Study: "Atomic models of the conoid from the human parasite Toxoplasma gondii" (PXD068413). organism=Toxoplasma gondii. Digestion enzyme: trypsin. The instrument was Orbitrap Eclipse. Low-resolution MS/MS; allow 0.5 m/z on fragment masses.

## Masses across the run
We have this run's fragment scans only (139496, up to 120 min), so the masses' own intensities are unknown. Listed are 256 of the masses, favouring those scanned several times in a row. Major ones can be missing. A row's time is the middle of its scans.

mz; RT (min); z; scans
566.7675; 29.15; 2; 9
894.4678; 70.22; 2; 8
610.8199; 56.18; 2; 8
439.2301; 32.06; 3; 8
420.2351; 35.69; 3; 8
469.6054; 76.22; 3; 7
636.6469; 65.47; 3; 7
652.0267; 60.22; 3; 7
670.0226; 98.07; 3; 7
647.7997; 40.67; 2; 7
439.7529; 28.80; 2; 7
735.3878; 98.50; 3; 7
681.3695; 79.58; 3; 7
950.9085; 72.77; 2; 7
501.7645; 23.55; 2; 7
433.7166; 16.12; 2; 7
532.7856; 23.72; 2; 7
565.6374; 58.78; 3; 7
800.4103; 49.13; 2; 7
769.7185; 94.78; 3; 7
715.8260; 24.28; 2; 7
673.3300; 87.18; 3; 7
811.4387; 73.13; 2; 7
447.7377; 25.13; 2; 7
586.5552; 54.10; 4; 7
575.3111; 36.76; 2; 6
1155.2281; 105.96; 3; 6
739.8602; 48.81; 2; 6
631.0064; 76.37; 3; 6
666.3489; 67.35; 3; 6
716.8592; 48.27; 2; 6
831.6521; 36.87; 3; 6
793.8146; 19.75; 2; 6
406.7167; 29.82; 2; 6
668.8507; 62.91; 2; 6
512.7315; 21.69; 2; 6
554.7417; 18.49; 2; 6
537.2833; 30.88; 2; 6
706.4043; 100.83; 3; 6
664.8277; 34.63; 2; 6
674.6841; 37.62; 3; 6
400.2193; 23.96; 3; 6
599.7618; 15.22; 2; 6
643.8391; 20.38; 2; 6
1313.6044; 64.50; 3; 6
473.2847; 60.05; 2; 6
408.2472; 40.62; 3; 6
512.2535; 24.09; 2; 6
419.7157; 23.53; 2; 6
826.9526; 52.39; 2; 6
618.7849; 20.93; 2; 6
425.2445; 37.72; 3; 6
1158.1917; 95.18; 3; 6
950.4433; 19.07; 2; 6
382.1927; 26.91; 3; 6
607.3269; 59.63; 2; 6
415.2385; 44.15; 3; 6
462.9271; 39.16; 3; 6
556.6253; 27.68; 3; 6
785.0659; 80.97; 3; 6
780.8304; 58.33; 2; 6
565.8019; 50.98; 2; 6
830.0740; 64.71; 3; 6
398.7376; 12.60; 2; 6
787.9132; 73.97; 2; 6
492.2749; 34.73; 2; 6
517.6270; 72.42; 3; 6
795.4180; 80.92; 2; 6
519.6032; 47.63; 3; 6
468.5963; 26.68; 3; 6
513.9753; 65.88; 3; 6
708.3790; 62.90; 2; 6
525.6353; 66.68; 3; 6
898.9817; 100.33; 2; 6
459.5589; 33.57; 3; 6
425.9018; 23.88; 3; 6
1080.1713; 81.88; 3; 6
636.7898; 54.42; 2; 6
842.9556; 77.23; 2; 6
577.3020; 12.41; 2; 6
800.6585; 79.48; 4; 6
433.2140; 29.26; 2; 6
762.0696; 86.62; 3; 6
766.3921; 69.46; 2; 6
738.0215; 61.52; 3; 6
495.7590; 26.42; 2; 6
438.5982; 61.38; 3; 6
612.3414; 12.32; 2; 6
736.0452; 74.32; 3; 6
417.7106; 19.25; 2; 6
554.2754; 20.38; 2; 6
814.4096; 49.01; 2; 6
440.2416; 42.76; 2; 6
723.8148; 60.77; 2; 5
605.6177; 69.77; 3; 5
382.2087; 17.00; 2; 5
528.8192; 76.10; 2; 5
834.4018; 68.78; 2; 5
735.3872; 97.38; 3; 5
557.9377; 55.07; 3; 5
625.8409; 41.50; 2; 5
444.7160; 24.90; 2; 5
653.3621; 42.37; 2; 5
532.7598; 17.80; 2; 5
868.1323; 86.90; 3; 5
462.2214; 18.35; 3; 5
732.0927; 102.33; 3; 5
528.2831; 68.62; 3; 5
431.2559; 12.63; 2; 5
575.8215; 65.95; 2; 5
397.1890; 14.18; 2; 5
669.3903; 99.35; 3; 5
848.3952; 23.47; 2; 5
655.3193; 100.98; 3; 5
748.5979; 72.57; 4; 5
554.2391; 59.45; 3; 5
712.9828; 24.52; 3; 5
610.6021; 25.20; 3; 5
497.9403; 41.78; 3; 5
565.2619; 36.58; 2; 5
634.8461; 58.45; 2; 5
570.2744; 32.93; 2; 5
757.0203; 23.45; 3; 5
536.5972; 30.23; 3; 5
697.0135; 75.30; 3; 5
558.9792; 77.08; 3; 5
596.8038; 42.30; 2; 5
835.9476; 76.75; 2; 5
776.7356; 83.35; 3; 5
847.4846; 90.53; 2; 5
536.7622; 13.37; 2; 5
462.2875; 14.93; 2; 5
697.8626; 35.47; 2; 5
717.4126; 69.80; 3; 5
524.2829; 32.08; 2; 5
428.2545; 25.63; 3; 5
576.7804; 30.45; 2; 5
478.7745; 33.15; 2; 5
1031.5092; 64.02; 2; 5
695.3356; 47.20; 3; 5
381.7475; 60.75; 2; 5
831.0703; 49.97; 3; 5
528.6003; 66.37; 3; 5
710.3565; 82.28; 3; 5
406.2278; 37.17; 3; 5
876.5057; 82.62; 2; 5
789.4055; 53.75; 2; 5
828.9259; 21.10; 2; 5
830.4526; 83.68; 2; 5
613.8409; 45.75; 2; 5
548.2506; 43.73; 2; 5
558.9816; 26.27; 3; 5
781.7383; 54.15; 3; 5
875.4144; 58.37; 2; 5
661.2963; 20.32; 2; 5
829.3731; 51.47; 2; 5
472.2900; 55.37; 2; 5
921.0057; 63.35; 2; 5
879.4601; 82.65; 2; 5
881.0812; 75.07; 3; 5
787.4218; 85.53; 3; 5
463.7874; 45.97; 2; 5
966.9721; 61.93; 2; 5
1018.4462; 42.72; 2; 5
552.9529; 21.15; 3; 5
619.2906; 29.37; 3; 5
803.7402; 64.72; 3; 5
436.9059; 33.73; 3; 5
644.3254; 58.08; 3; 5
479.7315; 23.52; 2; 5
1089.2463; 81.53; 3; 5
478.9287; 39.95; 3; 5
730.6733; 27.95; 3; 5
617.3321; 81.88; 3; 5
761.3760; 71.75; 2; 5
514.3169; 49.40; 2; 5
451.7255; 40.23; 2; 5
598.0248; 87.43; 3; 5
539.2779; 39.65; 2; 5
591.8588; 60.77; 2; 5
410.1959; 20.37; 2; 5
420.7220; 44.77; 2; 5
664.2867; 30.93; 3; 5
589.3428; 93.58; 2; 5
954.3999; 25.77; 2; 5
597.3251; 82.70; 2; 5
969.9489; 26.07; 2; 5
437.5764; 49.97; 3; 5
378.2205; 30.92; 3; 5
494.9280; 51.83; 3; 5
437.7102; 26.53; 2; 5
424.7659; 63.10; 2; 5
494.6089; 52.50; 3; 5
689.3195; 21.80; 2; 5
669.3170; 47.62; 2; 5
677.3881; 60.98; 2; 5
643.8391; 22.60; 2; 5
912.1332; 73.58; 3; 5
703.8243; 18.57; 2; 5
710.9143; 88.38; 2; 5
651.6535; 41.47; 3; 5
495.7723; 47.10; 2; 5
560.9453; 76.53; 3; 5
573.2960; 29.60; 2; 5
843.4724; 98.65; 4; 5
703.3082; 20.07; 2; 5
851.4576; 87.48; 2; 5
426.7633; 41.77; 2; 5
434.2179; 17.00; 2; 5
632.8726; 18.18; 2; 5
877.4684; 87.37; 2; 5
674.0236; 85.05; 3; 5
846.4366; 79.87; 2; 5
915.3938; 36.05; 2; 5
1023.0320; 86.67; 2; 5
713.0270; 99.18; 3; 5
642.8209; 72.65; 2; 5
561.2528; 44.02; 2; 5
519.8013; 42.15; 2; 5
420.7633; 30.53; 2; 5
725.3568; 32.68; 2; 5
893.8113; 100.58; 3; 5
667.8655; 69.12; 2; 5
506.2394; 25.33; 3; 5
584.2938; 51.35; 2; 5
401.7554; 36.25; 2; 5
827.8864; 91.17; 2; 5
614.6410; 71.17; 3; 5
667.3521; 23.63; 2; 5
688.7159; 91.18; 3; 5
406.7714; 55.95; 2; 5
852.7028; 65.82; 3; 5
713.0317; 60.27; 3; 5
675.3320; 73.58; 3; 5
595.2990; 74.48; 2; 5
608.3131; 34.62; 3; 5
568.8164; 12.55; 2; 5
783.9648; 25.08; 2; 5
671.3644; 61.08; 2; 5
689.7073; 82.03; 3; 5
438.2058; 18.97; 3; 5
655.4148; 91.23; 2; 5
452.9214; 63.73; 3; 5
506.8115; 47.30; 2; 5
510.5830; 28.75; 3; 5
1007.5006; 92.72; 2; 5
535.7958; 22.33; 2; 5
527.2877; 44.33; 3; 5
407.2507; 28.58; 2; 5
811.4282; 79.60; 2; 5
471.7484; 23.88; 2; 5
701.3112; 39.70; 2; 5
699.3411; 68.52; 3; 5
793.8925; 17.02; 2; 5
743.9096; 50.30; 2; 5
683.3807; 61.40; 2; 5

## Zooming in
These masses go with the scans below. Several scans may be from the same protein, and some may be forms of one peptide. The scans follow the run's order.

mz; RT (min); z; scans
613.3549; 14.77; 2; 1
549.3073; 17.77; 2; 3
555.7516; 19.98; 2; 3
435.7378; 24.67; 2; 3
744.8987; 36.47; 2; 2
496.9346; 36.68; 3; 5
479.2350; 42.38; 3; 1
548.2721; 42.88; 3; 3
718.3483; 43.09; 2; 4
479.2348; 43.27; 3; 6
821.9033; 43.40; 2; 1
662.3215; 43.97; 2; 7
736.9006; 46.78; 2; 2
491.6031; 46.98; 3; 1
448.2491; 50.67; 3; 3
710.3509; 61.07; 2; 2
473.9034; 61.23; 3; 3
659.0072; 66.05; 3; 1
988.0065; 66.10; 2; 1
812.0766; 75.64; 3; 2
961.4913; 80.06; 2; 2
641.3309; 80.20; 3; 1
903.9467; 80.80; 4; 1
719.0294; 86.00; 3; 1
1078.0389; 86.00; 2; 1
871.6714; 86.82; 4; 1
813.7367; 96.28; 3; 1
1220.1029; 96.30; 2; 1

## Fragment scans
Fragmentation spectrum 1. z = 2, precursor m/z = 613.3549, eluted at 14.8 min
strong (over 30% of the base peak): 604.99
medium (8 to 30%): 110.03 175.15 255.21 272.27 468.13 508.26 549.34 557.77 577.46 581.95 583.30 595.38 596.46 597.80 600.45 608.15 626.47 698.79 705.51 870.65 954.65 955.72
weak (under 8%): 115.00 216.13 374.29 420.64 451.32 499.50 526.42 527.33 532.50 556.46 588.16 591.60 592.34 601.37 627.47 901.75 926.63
Fragment ions:
mz,ion
175.15,y1+ +R
272.27,y2+ +P
527.33,y5+ +LAA
626.47,y6+ +V
870.65,y8+ +ED
549.34,y10++ +AR
600.45,b5+
954.65,b9+
526.42,b10++ +P
255.21,y2-NH3+
583.30,b5-NH3+
926.63,a9+
601.37,b5+ iso1
627.47,y6+ iso1
955.72,b9+ iso1
Interpretation: KAREDVLAAPR
Posterior probability: 99%
From: Uncharacterized protein (TGME49_297810, A0A125YGW7)

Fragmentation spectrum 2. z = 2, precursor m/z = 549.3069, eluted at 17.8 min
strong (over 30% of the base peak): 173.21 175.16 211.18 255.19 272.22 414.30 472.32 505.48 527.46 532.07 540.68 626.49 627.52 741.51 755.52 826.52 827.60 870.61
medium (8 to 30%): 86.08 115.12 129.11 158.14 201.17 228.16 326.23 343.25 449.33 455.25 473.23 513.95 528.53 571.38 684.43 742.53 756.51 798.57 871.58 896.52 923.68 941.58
Relative to scan 1, the neutral mass is about 128.10 Da lighter. Recurring here: that scan's y1+, y2+, y5+, y6+ and y8+. Moved by the same mass: scan 1's b5+ to 472.32 (b4+ here), b9+ to 826.52 (b8+ here).
Fragment ions:
mz,ion
175.16,y1+ +R
272.22,y2+ +P
343.25,y3+ +A
414.30,y4+ +A
527.46,y5+ +L
626.49,y6+ +V
741.51,y7+ +D
870.61,y8+ +E
513.95,y9++ +R
228.16,b2+ +AR
472.32,b4+ +ED
571.38,b5+ +V
684.43,b6+ +L
755.52,b7+ +A
826.52,b8+ +A
923.68,b9+ +P
158.14,y1-NH3+
326.23,y3-NH3+
211.18,b2-NH3+
455.25,b4-NH3+
798.57,a8+
540.68,prec-H2O++
86.08,L/I immonium
473.23,b4+ iso1
528.53,y5+ iso1
627.52,y6+ iso1
742.53,y7+ iso1
756.51,b7+ iso1
827.60,b8+ iso1
871.58,y8+ iso1
Interpretation: AREDVLAAPR
Posterior probability: 99%
From: Uncharacterized protein (TGME49_297810, A0A125YGW7)

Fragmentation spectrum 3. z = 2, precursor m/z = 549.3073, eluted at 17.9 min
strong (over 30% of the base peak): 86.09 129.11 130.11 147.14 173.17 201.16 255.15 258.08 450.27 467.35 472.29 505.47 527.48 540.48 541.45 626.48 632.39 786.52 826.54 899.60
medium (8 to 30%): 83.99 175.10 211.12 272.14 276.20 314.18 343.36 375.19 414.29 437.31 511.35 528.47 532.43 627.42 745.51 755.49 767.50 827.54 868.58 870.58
The same precursor as scan 2 and at about the same time. The peaks in common include that scan's b8+, y1+, y2+, y3+, y4+, y5+, y6+ and y8+.
Fragment ions:
mz,ion
175.10,y1+ +R
272.14,y2+ +P
343.36,y3+ +A
414.29,y4+ +A
527.48,y5+ +L
626.48,y6+ +V
870.58,y8+ +ED
472.29,b4+
755.49,b7+ +VLA
826.54,b8+ +A
211.12,b2-NH3+
540.48,prec-H2O++
86.09,L/I immonium
627.42,y6+ iso1
827.54,b8+ iso1
Interpretation: AREDVLAAPR
Posterior probability: 99%
From: Uncharacterized protein (TGME49_297810, A0A125YGW7)

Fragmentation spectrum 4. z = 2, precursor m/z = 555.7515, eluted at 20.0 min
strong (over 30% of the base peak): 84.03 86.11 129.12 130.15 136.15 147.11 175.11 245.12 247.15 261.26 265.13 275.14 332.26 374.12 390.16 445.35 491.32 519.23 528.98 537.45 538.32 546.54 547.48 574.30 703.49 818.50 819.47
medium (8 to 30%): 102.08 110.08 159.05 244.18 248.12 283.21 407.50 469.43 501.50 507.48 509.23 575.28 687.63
Fragment ions:
mz,ion
147.11,y1+ +K
261.26,y2+ +N
332.26,y3+ +A
445.35,y4+ +L
574.30,y5+ +E
703.49,y6+ +E
818.50,y7+ +D
491.32,y8++ +Y
244.18,y2-NH3+
275.14,b2-H2O+
390.16,b3-H2O+
519.23,b4-H2O+
102.08,a1+
265.13,a2+
509.23,a4+
546.54,prec-H2O++
86.11,L/I immonium
136.15,Y immonium
575.28,y5+ iso1
819.47,y7+ iso1
Interpretation: EYDEELANK
Posterior probability: 99%
From: Uncharacterized protein (TGME49_297810, A0A125YGW7)

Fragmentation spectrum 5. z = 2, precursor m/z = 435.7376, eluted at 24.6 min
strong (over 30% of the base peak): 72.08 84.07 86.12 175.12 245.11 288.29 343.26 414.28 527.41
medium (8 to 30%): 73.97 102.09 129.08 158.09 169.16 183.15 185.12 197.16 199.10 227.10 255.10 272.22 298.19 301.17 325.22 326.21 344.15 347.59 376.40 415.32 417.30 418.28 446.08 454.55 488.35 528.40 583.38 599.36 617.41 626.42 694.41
Against scan 2, the neutral mass is about 227.14 Da lighter. Recurring here: scan 2's y1+, y2+, y3+, y4+, y5+ and y6+. Moved by the same mass: that scan's b4+ to 245.11 (b2+ here), b5+ to 344.15 (b3+ here), b8+ to 599.36 (b6+ here).
Fragment ions:
mz,ion
175.12,y1+ +R
272.22,y2+ +P
343.26,y3+ +A
414.28,y4+ +A
527.41,y5+ +L
626.42,y6+ +V
245.11,b2+ +ED
344.15,b3+ +V
599.36,b6+ +LAA
158.09,y1-NH3+
325.22,y3-H2O+
227.10,b2-H2O+
102.09,a1+
326.21,b3-H2O+ or y3-NH3+
72.08,V immonium
86.12,L/I immonium
415.32,y4+ iso1
528.40,y5+ iso1
Interpretation: EDVLAAPR
Posterior probability: 99%
From: Uncharacterized protein (TGME49_297810, A0A125YGW7)

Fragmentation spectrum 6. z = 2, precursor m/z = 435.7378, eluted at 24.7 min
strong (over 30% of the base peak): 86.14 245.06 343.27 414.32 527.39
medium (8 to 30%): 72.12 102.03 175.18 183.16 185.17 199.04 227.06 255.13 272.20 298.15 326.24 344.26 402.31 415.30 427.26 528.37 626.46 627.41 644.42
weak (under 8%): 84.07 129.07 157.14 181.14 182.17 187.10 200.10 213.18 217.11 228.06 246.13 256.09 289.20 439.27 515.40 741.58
The same precursor as scan 5 and at about the same time. Shared peaks include scan 5's b2+, y1+, y2+, y3+, y4+, y5+ and y6+.
Fragment ions:
mz,ion
175.18,y1+ +R
272.20,y2+ +P
343.27,y3+ +A
414.32,y4+ +A
527.39,y5+ +L
626.46,y6+ +V
741.58,y7+ +D
245.06,b2+ +ED
528.37,b5+ +VLA
157.14,y1-H2O+
227.06,b2-H2O+
439.27,b4-H2O+
102.03,a1+
217.11,a2+
326.24,b3-H2O+ or y3-NH3+
72.12,V immonium
86.14,L/I immonium
415.30,y4+ iso1
627.41,y6+ iso1
Interpretation: EDVLAAPR
Posterior probability: 99%
From: Uncharacterized protein (TGME49_297810, A0A125YGW7)

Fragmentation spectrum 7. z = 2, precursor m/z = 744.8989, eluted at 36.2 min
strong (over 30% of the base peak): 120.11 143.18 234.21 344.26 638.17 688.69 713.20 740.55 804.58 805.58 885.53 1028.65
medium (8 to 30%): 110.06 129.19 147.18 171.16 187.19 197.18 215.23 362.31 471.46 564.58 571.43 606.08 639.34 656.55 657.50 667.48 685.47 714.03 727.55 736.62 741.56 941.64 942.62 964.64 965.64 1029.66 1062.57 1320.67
Fragment ions:
mz,ion
147.18,y1+ +K
234.21,y2+ +S
804.58,y8+
941.64,y9+ +H
471.46,y9++
1028.65,y10+ +S
564.58,y11++ +V
638.17,y12++ +F
688.69,y13++ +T
215.23,b2+ +IT
362.31,b3+ +F
685.47,b6+ +VSH
129.19,y1-H2O+
197.18,b2-H2O+
344.26,b3-H2O+
667.48,b6-H2O+
187.19,a2+
657.50,a6+
110.06,H immonium
120.11,F immonium
805.58,y8+ iso1
1029.66,y10+ iso1
Interpretation: ITFVSHPGVM[+15.9949]AVSK
Posterior probability: 99%
From: Uncharacterized protein (TGME49_297810, A0A125YGW7)

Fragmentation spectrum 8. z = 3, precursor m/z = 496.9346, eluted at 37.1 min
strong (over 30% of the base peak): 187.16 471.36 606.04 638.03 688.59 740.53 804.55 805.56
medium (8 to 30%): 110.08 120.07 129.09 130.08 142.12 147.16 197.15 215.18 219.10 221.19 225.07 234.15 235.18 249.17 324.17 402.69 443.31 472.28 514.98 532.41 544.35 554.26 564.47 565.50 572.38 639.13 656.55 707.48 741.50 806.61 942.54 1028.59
The same neutral mass as scan 7, at another charge. The peaks in common include scan 7's y1+, y2+, y8+, y9++, y10+, y11++, y12++ and y13++.
Fragment ions:
mz,ion
147.16,y1+ +K
234.15,y2+ +S
707.48,y7+
804.55,y8+ +P
402.69,y8++
471.36,y9++ +H
1028.59,y10+ +S
514.98,y10++
564.47,y11++ +V
638.03,y12++ +F
688.59,y13++ +T
215.18,b2+ +IT
129.09,y1-H2O+
197.15,b2-H2O+
443.31,b4-H2O+
187.16,a2+
110.08,H immonium
120.07,F immonium
805.56,y8+ iso1
Interpretation: ITFVSHPGVM[+15.9949]AVSK
Posterior probability: 99%
From: Uncharacterized protein (TGME49_297810, A0A125YGW7)

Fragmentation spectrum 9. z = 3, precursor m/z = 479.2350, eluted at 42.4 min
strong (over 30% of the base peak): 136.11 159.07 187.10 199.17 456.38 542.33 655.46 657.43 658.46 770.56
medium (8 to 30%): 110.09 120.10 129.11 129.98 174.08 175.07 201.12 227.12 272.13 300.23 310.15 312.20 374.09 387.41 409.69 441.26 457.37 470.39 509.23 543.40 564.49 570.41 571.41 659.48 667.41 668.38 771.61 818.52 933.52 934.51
Fragment ions:
mz,ion
175.07,y1+ +R
312.20,y2+ +H
441.26,y3+ +E
542.33,y4+ +T
655.46,y5+ +L
818.52,y6+ +Y
409.69,y6++
933.52,y7+ +D
227.12,b2+ +LL
199.17,a2+
110.09,H immonium
136.11,Y immonium
543.40,y4+ iso1
Interpretation: LLEM[+15.9949]DYLTEHR
Posterior probability: 99%
From: Uncharacterized protein (TGME49_297810, A0A125YGW7)

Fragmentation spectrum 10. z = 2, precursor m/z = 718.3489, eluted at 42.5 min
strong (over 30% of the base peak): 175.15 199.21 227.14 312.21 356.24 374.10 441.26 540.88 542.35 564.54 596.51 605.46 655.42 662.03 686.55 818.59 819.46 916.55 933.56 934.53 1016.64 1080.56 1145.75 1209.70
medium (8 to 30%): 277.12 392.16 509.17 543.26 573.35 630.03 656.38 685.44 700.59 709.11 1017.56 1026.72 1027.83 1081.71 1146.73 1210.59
The same neutral mass as scan 9, at another charge and at about the same time. Shared peaks include that scan's b2+, y1+, y2+, y3+, y4+, y5+, y6+ and y7+.
Fragment ions:
mz,ion
175.15,y1+ +R
312.21,y2+ +H
441.26,y3+ +E
542.35,y4+ +T
655.42,y5+ +L
818.59,y6+ +Y
933.56,y7+ +D
1080.56,y8+ +M[+15.9949]
540.88,y8++
1209.70,y9+ +E
605.46,y9++
662.03,y10++ +L
227.14,b2+ +LL
356.24,b3+ +E
199.21,a2+
543.26,y4+ iso1
656.38,y5+ iso1
819.46,y6+ iso1
934.53,y7+ iso1
1081.71,y8+ iso1
1210.59,y9+ iso1
Interpretation: LLEM[+15.9949]DYLTEHR
Posterior probability: 99%
From: Uncharacterized protein (TGME49_297810, A0A125YGW7)

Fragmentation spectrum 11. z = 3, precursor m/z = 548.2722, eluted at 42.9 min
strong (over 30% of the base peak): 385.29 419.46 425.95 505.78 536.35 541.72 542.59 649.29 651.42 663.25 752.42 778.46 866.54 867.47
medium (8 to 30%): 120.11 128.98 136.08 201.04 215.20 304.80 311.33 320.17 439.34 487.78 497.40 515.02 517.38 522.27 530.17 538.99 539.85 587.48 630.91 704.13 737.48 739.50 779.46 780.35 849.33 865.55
Fragment ions:
mz,ion
522.27,y4+
651.42,y5+ +E
752.42,y6+ +T
865.55,y7+ +L
320.17,b2+ +YR
536.35,b4+ +TD
649.29,b5+ +L
778.46,b6+ +E
487.78,b8-H2O++
542.59,prec-H2O+++
136.08,Y immonium
779.46,b6+ iso1
Interpretation: YRTDLELTEEM[+15.9949]VK
Posterior probability: 99%
From: Uncharacterized protein (TGME49_297810, A0A125YGW7)

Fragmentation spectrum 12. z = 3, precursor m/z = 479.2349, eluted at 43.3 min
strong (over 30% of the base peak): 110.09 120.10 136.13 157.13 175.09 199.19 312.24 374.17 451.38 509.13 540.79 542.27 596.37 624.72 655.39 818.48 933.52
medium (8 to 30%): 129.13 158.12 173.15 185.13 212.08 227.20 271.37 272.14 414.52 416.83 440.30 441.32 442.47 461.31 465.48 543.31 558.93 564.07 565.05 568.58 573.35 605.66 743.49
The same precursor as scan 9. Shared peaks include that scan's b2+, y1+, y2+, y4+, y5+, y6+ and y7+.
Fragment ions:
mz,ion
175.09,y1+ +R
312.24,y2+ +H
542.27,y4+ +TE
272.14,y4++
655.39,y5+ +L
818.48,y6+ +Y
933.52,y7+ +D
540.79,y8++ +M[+15.9949]
605.66,y9++ +E
227.20,b2+ +LL
157.13,y1-H2O+
199.19,a2+
110.09,H immonium
136.13,Y immonium
543.31,y4+ iso1
Interpretation: LLEM[+15.9949]DYLTEHR
Posterior probability: 99%
From: Uncharacterized protein (TGME49_297810, A0A125YGW7)

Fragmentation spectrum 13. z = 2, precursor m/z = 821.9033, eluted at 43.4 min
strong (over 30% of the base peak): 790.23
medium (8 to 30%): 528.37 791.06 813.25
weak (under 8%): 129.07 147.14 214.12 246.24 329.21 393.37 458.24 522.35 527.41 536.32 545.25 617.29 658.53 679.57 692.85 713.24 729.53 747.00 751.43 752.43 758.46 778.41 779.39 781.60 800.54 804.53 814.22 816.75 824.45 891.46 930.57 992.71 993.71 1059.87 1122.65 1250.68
The same neutral mass as scan 11, at another charge. The peaks in common include scan 11's b4+, b6+, y4+ and y6+.
Fragment ions:
mz,ion
147.14,y1+ +K
246.24,y2+ +V
522.35,y4+ +EM[+15.9949]
752.43,y6+ +TE
536.32,b4+
778.41,b6+ +LE
891.46,b7+ +L
992.71,b8+ +T
1250.68,b10+ +EE
813.25,prec-H2O++
Interpretation: YRTDLELTEEM[+15.9949]VK
Posterior probability: 99%
From: Uncharacterized protein (TGME49_297810, A0A125YGW7)

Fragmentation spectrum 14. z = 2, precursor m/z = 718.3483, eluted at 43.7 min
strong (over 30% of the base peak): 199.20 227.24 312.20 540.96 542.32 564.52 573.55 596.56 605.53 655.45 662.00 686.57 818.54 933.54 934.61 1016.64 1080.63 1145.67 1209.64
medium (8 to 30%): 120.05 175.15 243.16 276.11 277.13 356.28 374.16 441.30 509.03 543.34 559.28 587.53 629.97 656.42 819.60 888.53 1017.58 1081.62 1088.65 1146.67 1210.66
Same neutral mass as scan 12, at another charge and at about the same time. Recurring here: scan 12's y1+, y2+, y4+, y5+, y6+, y7+, y8++ and y9++.
Fragment ions:
mz,ion
175.15,y1+ +R
312.20,y2+ +H
441.30,y3+ +E
542.32,y4+ +T
655.45,y5+ +L
818.54,y6+ +Y
933.54,y7+ +D
1080.63,y8+ +M[+15.9949]
540.96,y8++
1209.64,y9+ +E
605.53,y9++
662.00,y10++ +L
227.24,b2+ +LL
356.28,b3+ +E
199.20,a2+
543.34,y4+ iso1
656.42,y5+ iso1
819.60,y6+ iso1
934.61,y7+ iso1
1081.62,y8+ iso1
1210.66,y9+ iso1
Interpretation: LLEM[+15.9949]DYLTEHR
Posterior probability: 99%
From: Uncharacterized protein (TGME49_297810, A0A125YGW7)

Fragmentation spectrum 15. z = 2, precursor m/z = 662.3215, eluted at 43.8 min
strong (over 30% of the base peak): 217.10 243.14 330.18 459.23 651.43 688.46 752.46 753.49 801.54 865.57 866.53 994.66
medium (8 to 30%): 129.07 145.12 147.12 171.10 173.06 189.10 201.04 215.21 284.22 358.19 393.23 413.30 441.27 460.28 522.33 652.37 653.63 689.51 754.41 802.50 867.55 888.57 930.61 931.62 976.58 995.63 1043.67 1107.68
Compared with scan 13, the neutral mass is about 319.16 Da lighter. Recurring here: scan 13's y1+, y4+ and y6+. Shifted by that mass: that scan's b4+ to 217.10 (b2+ here), b6+ to 459.23 (b4+ here).
Fragment ions:
mz,ion
147.12,y1+ +K
393.23,y3+ +M[+15.9949]V
522.33,y4+ +E
651.43,y5+ +E
752.46,y6+ +T
865.57,y7+ +L
994.66,y8+ +E
1107.68,y9+ +L
217.10,b2+ +TD
330.18,b3+ +L
459.23,b4+ +E
802.50,b7+ +LTE
976.58,y8-H2O+
441.27,b4-H2O+
189.10,a2+
653.63,prec-H2O++
652.37,y5+ iso1
753.49,y6+ iso1
866.53,y7+ iso1
995.63,y8+ iso1
Interpretation: TDLELTEEM[+15.9949]VK
Posterior probability: 99%
From: Uncharacterized protein (TGME49_297810, A0A125YGW7)

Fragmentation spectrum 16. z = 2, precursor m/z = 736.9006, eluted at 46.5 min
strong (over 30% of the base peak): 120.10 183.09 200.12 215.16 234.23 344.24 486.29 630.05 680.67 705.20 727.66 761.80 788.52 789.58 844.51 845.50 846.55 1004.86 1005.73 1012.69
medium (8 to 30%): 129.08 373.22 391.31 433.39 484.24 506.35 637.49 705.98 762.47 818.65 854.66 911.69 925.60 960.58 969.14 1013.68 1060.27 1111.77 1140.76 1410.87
Relative to scan 8, the neutral mass is about 16.00 Da lighter. The peaks in common include scan 8's b2+ and y2+. Shifted by that mass, divided by the ion's charge: that scan's y8+ to 788.52, y10+ to 1012.69, y12++ to 630.05, y13++ to 680.67.
Fragment ions:
mz,ion
234.23,y2+ +SK
788.52,y8+
925.60,y9+ +H
1012.69,y10+ +S
1111.77,y11+ +V
630.05,y12++ +F
680.67,y13++ +T
215.16,b2+ +IT
1140.76,b11+
129.08,y1-H2O+
344.24,b3-H2O+
433.39,a4+
727.66,prec-H2O++
120.10,F immonium
789.58,y8+ iso1
1013.68,y10+ iso1
Interpretation: ITFVSHPGVMAVSK
Posterior probability: 99%
From: Uncharacterized protein (TGME49_297810, A0A125YGW7)

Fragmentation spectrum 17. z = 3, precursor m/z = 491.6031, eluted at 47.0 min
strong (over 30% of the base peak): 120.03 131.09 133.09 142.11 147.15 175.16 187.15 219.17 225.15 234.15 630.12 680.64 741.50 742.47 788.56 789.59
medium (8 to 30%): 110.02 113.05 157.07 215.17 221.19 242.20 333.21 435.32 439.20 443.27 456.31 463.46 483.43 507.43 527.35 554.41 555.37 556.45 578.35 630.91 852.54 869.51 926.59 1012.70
Same neutral mass as scan 16, at another charge and at about the same time. Shared peaks include scan 16's b2+, y2+, y8+, y10+, y12++ and y13++.
Fragment ions:
mz,ion
147.15,y1+ +K
234.15,y2+ +S
333.21,y3+ +V
788.56,y8+
463.46,y9++ +H
1012.70,y10+ +S
556.45,y11++ +V
630.12,y12++ +F
680.64,y13++ +T
215.17,b2+ +IT
443.27,b4-H2O+
187.15,a2+
110.02,H immonium
120.03,F immonium
789.59,y8+ iso1
Interpretation: ITFVSHPGVMAVSK
Posterior probability: 99%
From: Uncharacterized protein (TGME49_297810, A0A125YGW7)

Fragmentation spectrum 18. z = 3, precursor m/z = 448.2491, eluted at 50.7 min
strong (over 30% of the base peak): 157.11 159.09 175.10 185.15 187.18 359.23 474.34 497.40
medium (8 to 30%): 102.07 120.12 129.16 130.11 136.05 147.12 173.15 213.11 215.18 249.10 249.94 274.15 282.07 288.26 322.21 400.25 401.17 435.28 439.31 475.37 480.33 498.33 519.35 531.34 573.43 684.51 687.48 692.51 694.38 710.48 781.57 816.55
Fragment ions:
mz,ion
175.10,y1+ +R
288.26,y2+ +I
359.23,y3+ +A
474.34,y4+ +D
573.43,y5+ +V
687.48,y6+ +N
816.55,y7+ +E
185.15,b2+ +AI
435.28,b8++
519.35,b10-H2O++
157.11,a2+ or y1-H2O+
475.37,y4+ iso1
Interpretation: AILTQENVDAIR
Posterior probability: 99%
From: Uncharacterized protein (TGME49_297810, A0A125YGW7)

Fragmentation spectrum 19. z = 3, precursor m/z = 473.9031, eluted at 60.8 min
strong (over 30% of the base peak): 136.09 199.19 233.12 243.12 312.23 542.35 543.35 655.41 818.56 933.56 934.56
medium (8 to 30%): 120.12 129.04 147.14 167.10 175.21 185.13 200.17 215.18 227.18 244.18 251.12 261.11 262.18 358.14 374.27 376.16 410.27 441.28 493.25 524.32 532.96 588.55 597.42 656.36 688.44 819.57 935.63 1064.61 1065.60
Against scan 14, the neutral mass is about 15.99 Da lighter. Shared peaks include that scan's b2+, y1+, y2+, y3+, y4+, y5+, y6+ and y7+. Moved by the same mass, divided by the ion's charge: scan 14's y8+ to 1064.61, y8++ to 532.96, y9++ to 597.42.
Fragment ions:
mz,ion
175.21,y1+ +R
312.23,y2+ +H
441.28,y3+ +E
542.35,y4+ +T
655.41,y5+ +L
818.56,y6+ +Y
933.56,y7+ +D
1064.61,y8+ +M
532.96,y8++
597.42,y9++ +E
227.18,b2+ +LL
588.55,y9-H2O++
374.27,b6-H2O++
199.19,a2+
136.09,Y immonium
543.35,y4+ iso1
656.36,y5+ iso1
819.57,y6+ iso1
934.56,y7+ iso1
1065.60,y8+ iso1
Interpretation: LLEMDYLTEHR
Posterior probability: 99%
From: Uncharacterized protein (TGME49_297810, A0A125YGW7)

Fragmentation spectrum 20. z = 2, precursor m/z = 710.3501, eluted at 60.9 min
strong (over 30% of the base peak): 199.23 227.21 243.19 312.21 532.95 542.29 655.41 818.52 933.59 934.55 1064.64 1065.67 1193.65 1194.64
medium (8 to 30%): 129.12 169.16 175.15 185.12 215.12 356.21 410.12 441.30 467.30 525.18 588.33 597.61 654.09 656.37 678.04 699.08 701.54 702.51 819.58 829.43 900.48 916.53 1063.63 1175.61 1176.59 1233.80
Same neutral mass as scan 19, in a different charge state and at about the same time. Shared peaks include that scan's y3+, y4+, y5+, y6+, y7+, y8+, y8++ and y9++.
Fragment ions:
mz,ion
175.15,y1+ +R
312.21,y2+ +H
441.30,y3+ +E
542.29,y4+ +T
655.41,y5+ +L
818.52,y6+ +Y
933.59,y7+ +D
467.30,y7++
1064.64,y8+ +M
532.95,y8++
1193.65,y9+ +E
597.61,y9++
654.09,y10++ +L
227.21,b2+ +LL
356.21,b3+ +E
916.53,y7-NH3+
1175.61,y9-H2O+
588.33,y9-H2O++
199.23,a2+
701.54,prec-H2O++
656.37,y5+ iso1
819.58,y6+ iso1
934.55,y7+ iso1
1065.67,y8+ iso1
1194.64,y9+ iso1
Interpretation: LLEMDYLTEHR
Posterior probability: 99%
From: Uncharacterized protein (TGME49_297810, A0A125YGW7)

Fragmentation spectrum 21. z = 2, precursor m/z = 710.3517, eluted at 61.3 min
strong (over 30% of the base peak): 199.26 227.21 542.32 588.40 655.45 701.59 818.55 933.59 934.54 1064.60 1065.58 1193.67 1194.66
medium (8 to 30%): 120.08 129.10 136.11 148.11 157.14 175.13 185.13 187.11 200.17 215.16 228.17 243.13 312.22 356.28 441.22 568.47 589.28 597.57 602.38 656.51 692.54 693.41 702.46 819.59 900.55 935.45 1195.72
Same neutral mass as scan 19, at another charge and at about the same time. The peaks in common include that scan's y2+, y3+, y4+, y5+, y6+, y7+, y8+ and y9++.
Fragment ions:
mz,ion
175.13,y1+ +R
312.22,y2+ +H
441.22,y3+ +E
542.32,y4+ +T
655.45,y5+ +L
818.55,y6+ +Y
933.59,y7+ +D
1064.60,y8+ +M
1193.67,y9+ +E
597.57,y9++
227.21,b2+ +LL
356.28,b3+ +E
602.38,b5+ +MD
157.14,y1-H2O+
199.26,a2+
701.59,prec-H2O++
136.11,Y immonium
656.51,y5+ iso1
819.59,y6+ iso1
1065.58,y8+ iso1
1194.66,y9+ iso1
Interpretation: LLEMDYLTEHR
Posterior probability: 99%
From: Uncharacterized protein (TGME49_297810, A0A125YGW7)

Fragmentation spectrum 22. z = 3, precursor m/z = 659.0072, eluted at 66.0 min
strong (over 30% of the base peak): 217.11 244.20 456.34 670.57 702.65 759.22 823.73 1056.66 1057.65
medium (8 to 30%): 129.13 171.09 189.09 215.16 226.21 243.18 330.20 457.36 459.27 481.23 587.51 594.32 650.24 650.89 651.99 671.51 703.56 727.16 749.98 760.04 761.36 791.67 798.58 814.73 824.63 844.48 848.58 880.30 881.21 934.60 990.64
Against scan 15, this peptide measures about 651.37 Da heavier. Shared peaks include that scan's b2+, b3+ and b4+. Moved by the same mass: scan 15's y1+ to 798.58 (y7+ here).
Fragment ions:
mz,ion
456.34,y4+
670.57,y6+ +VD
798.58,y7+ +K
587.51,y10++ +EM[+15.9949]V
651.99,y11++ +E
702.65,y12++ +T
759.22,y13++ +L
823.73,y14++ +E
880.30,y15++ +L
217.11,b2+ +TD
330.20,b3+ +L
459.27,b4+ +E
844.48,b15++
749.98,y13-H2O++
814.73,y14-H2O++
189.09,a2+
457.36,y4+ iso1
671.51,y6+ iso1
Interpretation: TDLELTEEM[+15.9949]VKVDPALR
Posterior probability: 99%
From: Uncharacterized protein (TGME49_297810, A0A125YGW7)

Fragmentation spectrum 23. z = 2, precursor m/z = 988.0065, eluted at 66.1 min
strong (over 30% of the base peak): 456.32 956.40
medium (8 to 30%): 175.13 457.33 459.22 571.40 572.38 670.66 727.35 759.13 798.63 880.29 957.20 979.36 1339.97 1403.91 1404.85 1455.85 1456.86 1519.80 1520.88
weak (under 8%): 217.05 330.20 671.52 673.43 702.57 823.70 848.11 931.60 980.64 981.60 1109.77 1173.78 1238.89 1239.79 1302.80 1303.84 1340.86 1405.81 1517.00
Same neutral mass as scan 22, in a different charge state and at about the same time. Shared peaks include scan 22's b4+, y4+, y6+, y7+, y12++, y13++, y14++ and y15++.
Fragment ions:
mz,ion
175.13,y1+ +R
456.32,y4+ +PAL
571.40,y5+ +D
670.66,y6+ +V
798.63,y7+ +K
1173.78,y10+ +EM[+15.9949]V
1302.80,y11+ +E
1403.91,y12+ +T
702.57,y12++
1517.00,y13+ +L
759.13,y13++
823.70,y14++ +E
880.29,y15++ +L
217.05,b2+ +TD
330.20,b3+ +L
459.22,b4+ +E
673.43,b6+ +LT
931.60,b8+ +EE
1404.85,b12+
1519.80,b13+ +D
979.36,prec-H2O++
457.33,y4+ iso1
671.52,y6+ iso1
1303.84,y11+ iso1
1405.81,b12+ iso1
Interpretation: TDLELTEEM[+15.9949]VKVDPALR
Posterior probability: 99%
From: Uncharacterized protein (TGME49_297810, A0A125YGW7)

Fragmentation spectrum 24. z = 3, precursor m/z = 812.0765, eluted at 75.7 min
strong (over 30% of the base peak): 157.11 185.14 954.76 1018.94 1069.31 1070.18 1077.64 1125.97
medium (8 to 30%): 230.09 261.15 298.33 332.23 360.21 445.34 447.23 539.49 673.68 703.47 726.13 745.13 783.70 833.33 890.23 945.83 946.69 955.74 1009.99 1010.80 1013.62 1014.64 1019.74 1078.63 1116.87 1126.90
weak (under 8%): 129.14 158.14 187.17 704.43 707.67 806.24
Relative to scan 4, the neutral mass is about 1323.72 Da heavier. Shared peaks include scan 4's y2+, y3+, y4+ and y6+.
Fragment ions:
mz,ion
261.15,y2+ +NK
332.23,y3+ +A
445.34,y4+ +L
703.47,y6+ +EE
726.13,y12++
783.70,y13++ +D
833.33,y14++ +V
890.23,y15++ +N
954.76,y16++ +E
1018.94,y17++ +Q
1069.31,y18++ +T
1125.97,y19++ +L
185.14,b2+ +AI
298.33,b3+ +L
129.14,y1-H2O+
157.11,a2+
806.24,prec-H2O+++
704.43,y6+ iso1
Interpretation: AILTQENVDAIREYDEELANK
Posterior probability: 99%
From: Uncharacterized protein (TGME49_297810, A0A125YGW7)

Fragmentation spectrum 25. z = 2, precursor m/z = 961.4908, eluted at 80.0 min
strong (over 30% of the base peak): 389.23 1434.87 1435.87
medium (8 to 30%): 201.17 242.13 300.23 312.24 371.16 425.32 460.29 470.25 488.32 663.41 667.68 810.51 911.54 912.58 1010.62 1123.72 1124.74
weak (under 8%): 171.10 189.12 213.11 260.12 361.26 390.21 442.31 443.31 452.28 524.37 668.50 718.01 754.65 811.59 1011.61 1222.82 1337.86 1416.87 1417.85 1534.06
Fragment ions:
mz,ion
663.41,y6+
810.51,y7+ +F
911.54,y8+ +T
1010.62,y9+ +V
1123.72,y10+ +L
1222.82,y11+ +V
1337.86,y12+ +D
1434.87,y13+ +P
718.01,y13++
1534.06,y14+ +V
189.12,b2+ +ST
260.12,b3+ +A
389.23,b4+ +E
488.32,b5+ +V
912.58,b9+
1011.61,b10+ +V
1416.87,y13-H2O+
171.10,b2-H2O+
242.13,b3-H2O+
371.16,b4-H2O+
470.25,b5-H2O+
361.26,a4+
460.29,a5+
390.21,b4+ iso1
811.59,y7+ iso1
1124.74,y10+ iso1
1435.87,y13+ iso1
Interpretation: STAEVPDVLVTFGTQTEK
Posterior probability: 99%
From: Uncharacterized protein (TGME49_297810, A0A125YGW7)

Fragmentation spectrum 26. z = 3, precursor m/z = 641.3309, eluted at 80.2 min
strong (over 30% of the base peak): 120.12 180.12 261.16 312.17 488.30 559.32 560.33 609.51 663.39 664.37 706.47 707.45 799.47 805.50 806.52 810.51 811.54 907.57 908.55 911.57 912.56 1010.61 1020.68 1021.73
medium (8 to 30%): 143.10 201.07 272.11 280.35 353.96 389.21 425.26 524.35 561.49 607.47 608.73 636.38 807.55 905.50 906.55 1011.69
Same neutral mass as scan 25, in a different charge state and at about the same time. Shared peaks include that scan's b4+, b5+, y6+, y7+, y8+ and y9+.
Fragment ions:
mz,ion
663.39,y6+
810.51,y7+ +F
911.57,y8+ +T
1010.61,y9+ +V
389.21,b4+
488.30,b5+ +V
799.47,b8+ +PDV
120.12,F immonium
664.37,y6+ iso1
Interpretation: STAEVPDVLVTFGTQTEK
Posterior probability: 90%
From: Uncharacterized protein (TGME49_297810, A0A125YGW7)

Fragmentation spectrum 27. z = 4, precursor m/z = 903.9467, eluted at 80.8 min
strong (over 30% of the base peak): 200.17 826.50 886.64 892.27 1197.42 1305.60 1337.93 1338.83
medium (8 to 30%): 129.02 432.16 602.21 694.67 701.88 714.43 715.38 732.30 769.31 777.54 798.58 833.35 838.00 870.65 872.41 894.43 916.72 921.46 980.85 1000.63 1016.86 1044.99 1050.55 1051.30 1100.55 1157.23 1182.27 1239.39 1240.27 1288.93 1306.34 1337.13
Fragment ions:
mz,ion
1044.99,y16++
1182.27,y18++ +FQ
1239.39,y19++ +N
1288.93,y20++ +V
1337.13,y21++ +P
200.17,b2+ +AQ
826.50,b8+
129.02,y1-H2O+
769.31,y6-H2O+
921.46,b9-H2O+
Interpretation: AQIAVDNNIPVNFQSLDYFDRQEFVEM[+15.9949]HKK isolated at M+1
Posterior probability: 90%
From: Uncharacterized protein (TGME49_297810, A0A125YGW7)

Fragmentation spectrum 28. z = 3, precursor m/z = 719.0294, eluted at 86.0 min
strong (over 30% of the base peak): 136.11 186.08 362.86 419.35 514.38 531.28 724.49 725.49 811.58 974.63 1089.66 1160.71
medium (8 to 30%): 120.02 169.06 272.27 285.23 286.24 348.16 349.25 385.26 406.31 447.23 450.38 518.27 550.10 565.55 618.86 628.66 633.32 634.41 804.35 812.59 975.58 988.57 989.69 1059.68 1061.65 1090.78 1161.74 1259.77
Fragment ions:
mz,ion
272.27,y2+ +PR
385.26,y3+ +I
514.38,y4+ +E
724.49,y6+ +PI
362.86,y6++
811.58,y7+ +S
406.31,y7++
974.63,y8+ +Y
1089.66,y9+ +D
1160.71,y10+ +A
1259.77,y11+ +V
804.35,y14++ +PSY
186.08,b2+ +GQ
450.38,b4+ +YT
169.06,b2-NH3+
531.28,b5-H2O+
136.11,Y immonium
725.49,y6+ iso1
812.59,y7+ iso1
975.58,y8+ iso1
1090.78,y9+ iso1
1161.74,y10+ iso1
Interpretation: GQYTVPSYVADYSPIEIPR
Posterior probability: 99%
From: Uncharacterized protein (TGME49_297810, A0A125YGW7)

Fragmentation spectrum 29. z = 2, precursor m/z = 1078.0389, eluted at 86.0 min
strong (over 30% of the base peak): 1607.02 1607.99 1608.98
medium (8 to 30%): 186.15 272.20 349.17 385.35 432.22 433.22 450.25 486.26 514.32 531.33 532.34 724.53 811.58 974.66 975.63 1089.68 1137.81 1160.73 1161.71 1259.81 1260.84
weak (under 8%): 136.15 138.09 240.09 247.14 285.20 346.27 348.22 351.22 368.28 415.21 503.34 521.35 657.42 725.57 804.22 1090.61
The same neutral mass as scan 28, at another charge and at about the same time. Shared peaks include scan 28's y4+, y6+, y7+, y8+, y9+, y10+, y11+ and y14++.
Fragment ions:
mz,ion
272.20,y2+ +PR
385.35,y3+ +I
514.32,y4+ +E
724.53,y6+ +PI
811.58,y7+ +S
974.66,y8+ +Y
1089.68,y9+ +D
1160.73,y10+ +A
1259.81,y11+ +V
1607.02,y14+ +PSY
804.22,y14++
186.15,b2+ +GQ
349.17,b3+ +Y
450.25,b4+ +T
368.28,y3-NH3+
432.22,b4-H2O+
531.33,b5-H2O+
521.35,a5+
136.15,Y immonium
725.57,y6+ iso1
975.63,y8+ iso1
1090.61,y9+ iso1
1161.71,y10+ iso1
1260.84,y11+ iso1
1607.99,y14+ iso1
Interpretation: GQYTVPSYVADYSPIEIPR
Posterior probability: 99%
From: Uncharacterized protein (TGME49_297810, A0A125YGW7)

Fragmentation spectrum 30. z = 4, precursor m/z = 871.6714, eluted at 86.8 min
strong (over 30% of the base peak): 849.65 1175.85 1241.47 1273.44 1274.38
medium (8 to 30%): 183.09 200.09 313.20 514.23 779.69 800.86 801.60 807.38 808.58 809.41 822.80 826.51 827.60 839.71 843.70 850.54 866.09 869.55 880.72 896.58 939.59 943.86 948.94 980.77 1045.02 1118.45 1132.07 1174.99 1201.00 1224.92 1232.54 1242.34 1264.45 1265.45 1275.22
Fragment ions:
mz,ion
880.72,y13++
980.77,y15++ +SL
1174.99,y18++ +NFQ
1224.92,y19++ +V
1273.44,y20++ +P
200.09,b2+ +AQ
313.20,b3+ +I
826.51,b8+
939.59,b9+ +I
183.09,b2-NH3+
809.41,b8-NH3+
827.60,b8+ iso1
Interpretation: AQIAVDNNIPVNFQSLDYFDRQEFVEM[+15.9949]HK
Posterior probability: 90%
From: Uncharacterized protein (TGME49_297810, A0A125YGW7)

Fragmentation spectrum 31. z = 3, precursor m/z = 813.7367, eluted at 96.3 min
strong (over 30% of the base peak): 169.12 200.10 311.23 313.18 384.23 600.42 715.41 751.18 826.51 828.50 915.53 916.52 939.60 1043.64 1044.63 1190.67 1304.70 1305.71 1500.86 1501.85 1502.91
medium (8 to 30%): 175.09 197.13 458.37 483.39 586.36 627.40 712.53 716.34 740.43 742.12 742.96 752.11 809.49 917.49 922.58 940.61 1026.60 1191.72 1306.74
Compared with scan 30, the neutral mass is about 1044.47 Da lighter. The peaks in common include scan 30's b2+, b3+, b8+ and b9+. Shifted by that mass, divided by the ion's charge: that scan's y15++ to 458.37 (y7++ here), y20++ to 751.18 (y12++ here).
Fragment ions:
mz,ion
175.09,y1+ +R
600.42,y4+ +YFD
715.41,y5+ +D
828.50,y6+ +L
915.53,y7+ +S
458.37,y7++
1043.64,y8+ +Q
1190.67,y9+ +F
1304.70,y10+ +N
1500.86,y12+ +PV
751.18,y12++
200.10,b2+ +AQ
313.18,b3+ +I
384.23,b4+ +A
483.39,b5+ +V
712.53,b7+ +DN
826.51,b8+ +N
939.60,b9+ +I
1026.60,y8-NH3+
742.12,y12-H2O++
809.49,b8-NH3+
922.58,b9-NH3+
716.34,y5+ iso1
916.52,y7+ iso1
940.61,b9+ iso1
1191.72,y9+ iso1
1305.71,y10+ iso1
1501.85,y12+ iso1
Interpretation: AQIAVDNNIPVNFQSLDYFDR
Posterior probability: 99%
From: Uncharacterized protein (TGME49_297810, A0A125YGW7)

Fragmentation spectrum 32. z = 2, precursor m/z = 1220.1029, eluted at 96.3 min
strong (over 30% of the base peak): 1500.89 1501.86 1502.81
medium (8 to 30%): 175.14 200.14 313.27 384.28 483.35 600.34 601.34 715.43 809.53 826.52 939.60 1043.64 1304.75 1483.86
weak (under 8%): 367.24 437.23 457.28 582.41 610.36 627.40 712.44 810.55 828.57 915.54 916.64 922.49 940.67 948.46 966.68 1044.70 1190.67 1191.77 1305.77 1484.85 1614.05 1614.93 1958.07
Same neutral mass as scan 31, in a different charge state and at about the same time. Recurring here: that scan's y4+, y5+, y6+, y7+, y8+, y9+, y10+ and y12+.
Fragment ions:
mz,ion
175.14,y1+ +R
437.23,y3+ +FD
600.34,y4+ +Y
715.43,y5+ +D
828.57,y6+ +L
915.54,y7+ +S
1043.64,y8+ +Q
1190.67,y9+ +F
1304.75,y10+ +N
1500.89,y12+ +PV
1614.05,y13+ +I
200.14,b2+ +AQ
313.27,b3+ +I
384.28,b4+ +A
483.35,b5+ +V
712.44,b7+ +DN
826.52,b8+ +N
939.60,b9+ +I
582.41,y4-H2O+
1483.86,y12-NH3+
367.24,b4-NH3+
809.53,b8-NH3+
922.49,b9-NH3+
601.34,y4+ iso1
940.67,b9+ iso1
1044.70,y8+ iso1
1191.77,y9+ iso1
1305.77,y10+ iso1
1484.85,y12-NH3+ iso1
1501.86,y12+ iso1
1614.93,y13+ iso1
Interpretation: AQIAVDNNIPVNFQSLDYFDR
Posterior probability: 99%
From: Uncharacterized protein (TGME49_297810, A0A125YGW7)

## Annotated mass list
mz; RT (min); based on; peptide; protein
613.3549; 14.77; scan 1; KAREDVLAAPR; Uncharacterized protein (A0A125YGW7)
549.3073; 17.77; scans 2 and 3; AREDVLAAPR; Uncharacterized protein (A0A125YGW7)
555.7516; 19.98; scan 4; EYDEELANK; Uncharacterized protein (A0A125YGW7)
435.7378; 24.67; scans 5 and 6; EDVLAAPR; Uncharacterized protein (A0A125YGW7)
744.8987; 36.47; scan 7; ITFVSHPGVM[+15.9949]AVSK; Uncharacterized protein (A0A125YGW7)
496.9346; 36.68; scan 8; ITFVSHPGVM[+15.9949]AVSK; Uncharacterized protein (A0A125YGW7)
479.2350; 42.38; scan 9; LLEM[+15.9949]DYLTEHR; Uncharacterized protein (A0A125YGW7)
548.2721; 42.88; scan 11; YRTDLELTEEM[+15.9949]VK; Uncharacterized protein (A0A125YGW7)
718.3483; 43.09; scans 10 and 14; LLEM[+15.9949]DYLTEHR; Uncharacterized protein (A0A125YGW7)
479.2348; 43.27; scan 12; LLEM[+15.9949]DYLTEHR; Uncharacterized protein (A0A125YGW7)
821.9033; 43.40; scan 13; YRTDLELTEEM[+15.9949]VK; Uncharacterized protein (A0A125YGW7)
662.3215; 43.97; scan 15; TDLELTEEM[+15.9949]VK; Uncharacterized protein (A0A125YGW7)
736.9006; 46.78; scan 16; ITFVSHPGVMAVSK; Uncharacterized protein (A0A125YGW7)
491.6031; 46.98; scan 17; ITFVSHPGVMAVSK; Uncharacterized protein (A0A125YGW7)
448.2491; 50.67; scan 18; AILTQENVDAIR; Uncharacterized protein (A0A125YGW7)
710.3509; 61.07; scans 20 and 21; LLEMDYLTEHR; Uncharacterized protein (A0A125YGW7)
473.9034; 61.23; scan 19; LLEMDYLTEHR; Uncharacterized protein (A0A125YGW7)
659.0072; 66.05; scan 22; TDLELTEEM[+15.9949]VKVDPALR; Uncharacterized protein (A0A125YGW7)
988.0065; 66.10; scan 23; TDLELTEEM[+15.9949]VKVDPALR; Uncharacterized protein (A0A125YGW7)
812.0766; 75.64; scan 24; AILTQENVDAIREYDEELANK; Uncharacterized protein (A0A125YGW7)
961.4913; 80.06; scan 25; STAEVPDVLVTFGTQTEK; Uncharacterized protein (A0A125YGW7)
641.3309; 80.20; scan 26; STAEVPDVLVTFGTQTEK; Uncharacterized protein (A0A125YGW7)
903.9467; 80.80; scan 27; AQIAVDNNIPVNFQSLDYFDRQEFVEM[+15.9949]HKK isolated at M+1; Uncharacterized protein (A0A125YGW7)
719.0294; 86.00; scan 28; GQYTVPSYVADYSPIEIPR; Uncharacterized protein (A0A125YGW7)
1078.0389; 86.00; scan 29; GQYTVPSYVADYSPIEIPR; Uncharacterized protein (A0A125YGW7)
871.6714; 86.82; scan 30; AQIAVDNNIPVNFQSLDYFDRQEFVEM[+15.9949]HK; Uncharacterized protein (A0A125YGW7)
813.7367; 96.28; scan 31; AQIAVDNNIPVNFQSLDYFDR; Uncharacterized protein (A0A125YGW7)
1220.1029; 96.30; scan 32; AQIAVDNNIPVNFQSLDYFDR; Uncharacterized protein (A0A125YGW7)

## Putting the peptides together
- Scans 1, 2, 3, 4, 5, 6, 7, 8, 9, 10, 11, 12, 13, 14, 15, 16, 17, 18, 19, 20, 21, 22, 23, 24, 25, 26, 27, 28, 29, 30, 31 and 32: 16 peptides of Uncharacterized protein (TGME49_297810, A0A125YGW7). These scans cover residues 84-177, 184-213 and 215-233 of its 266 residues.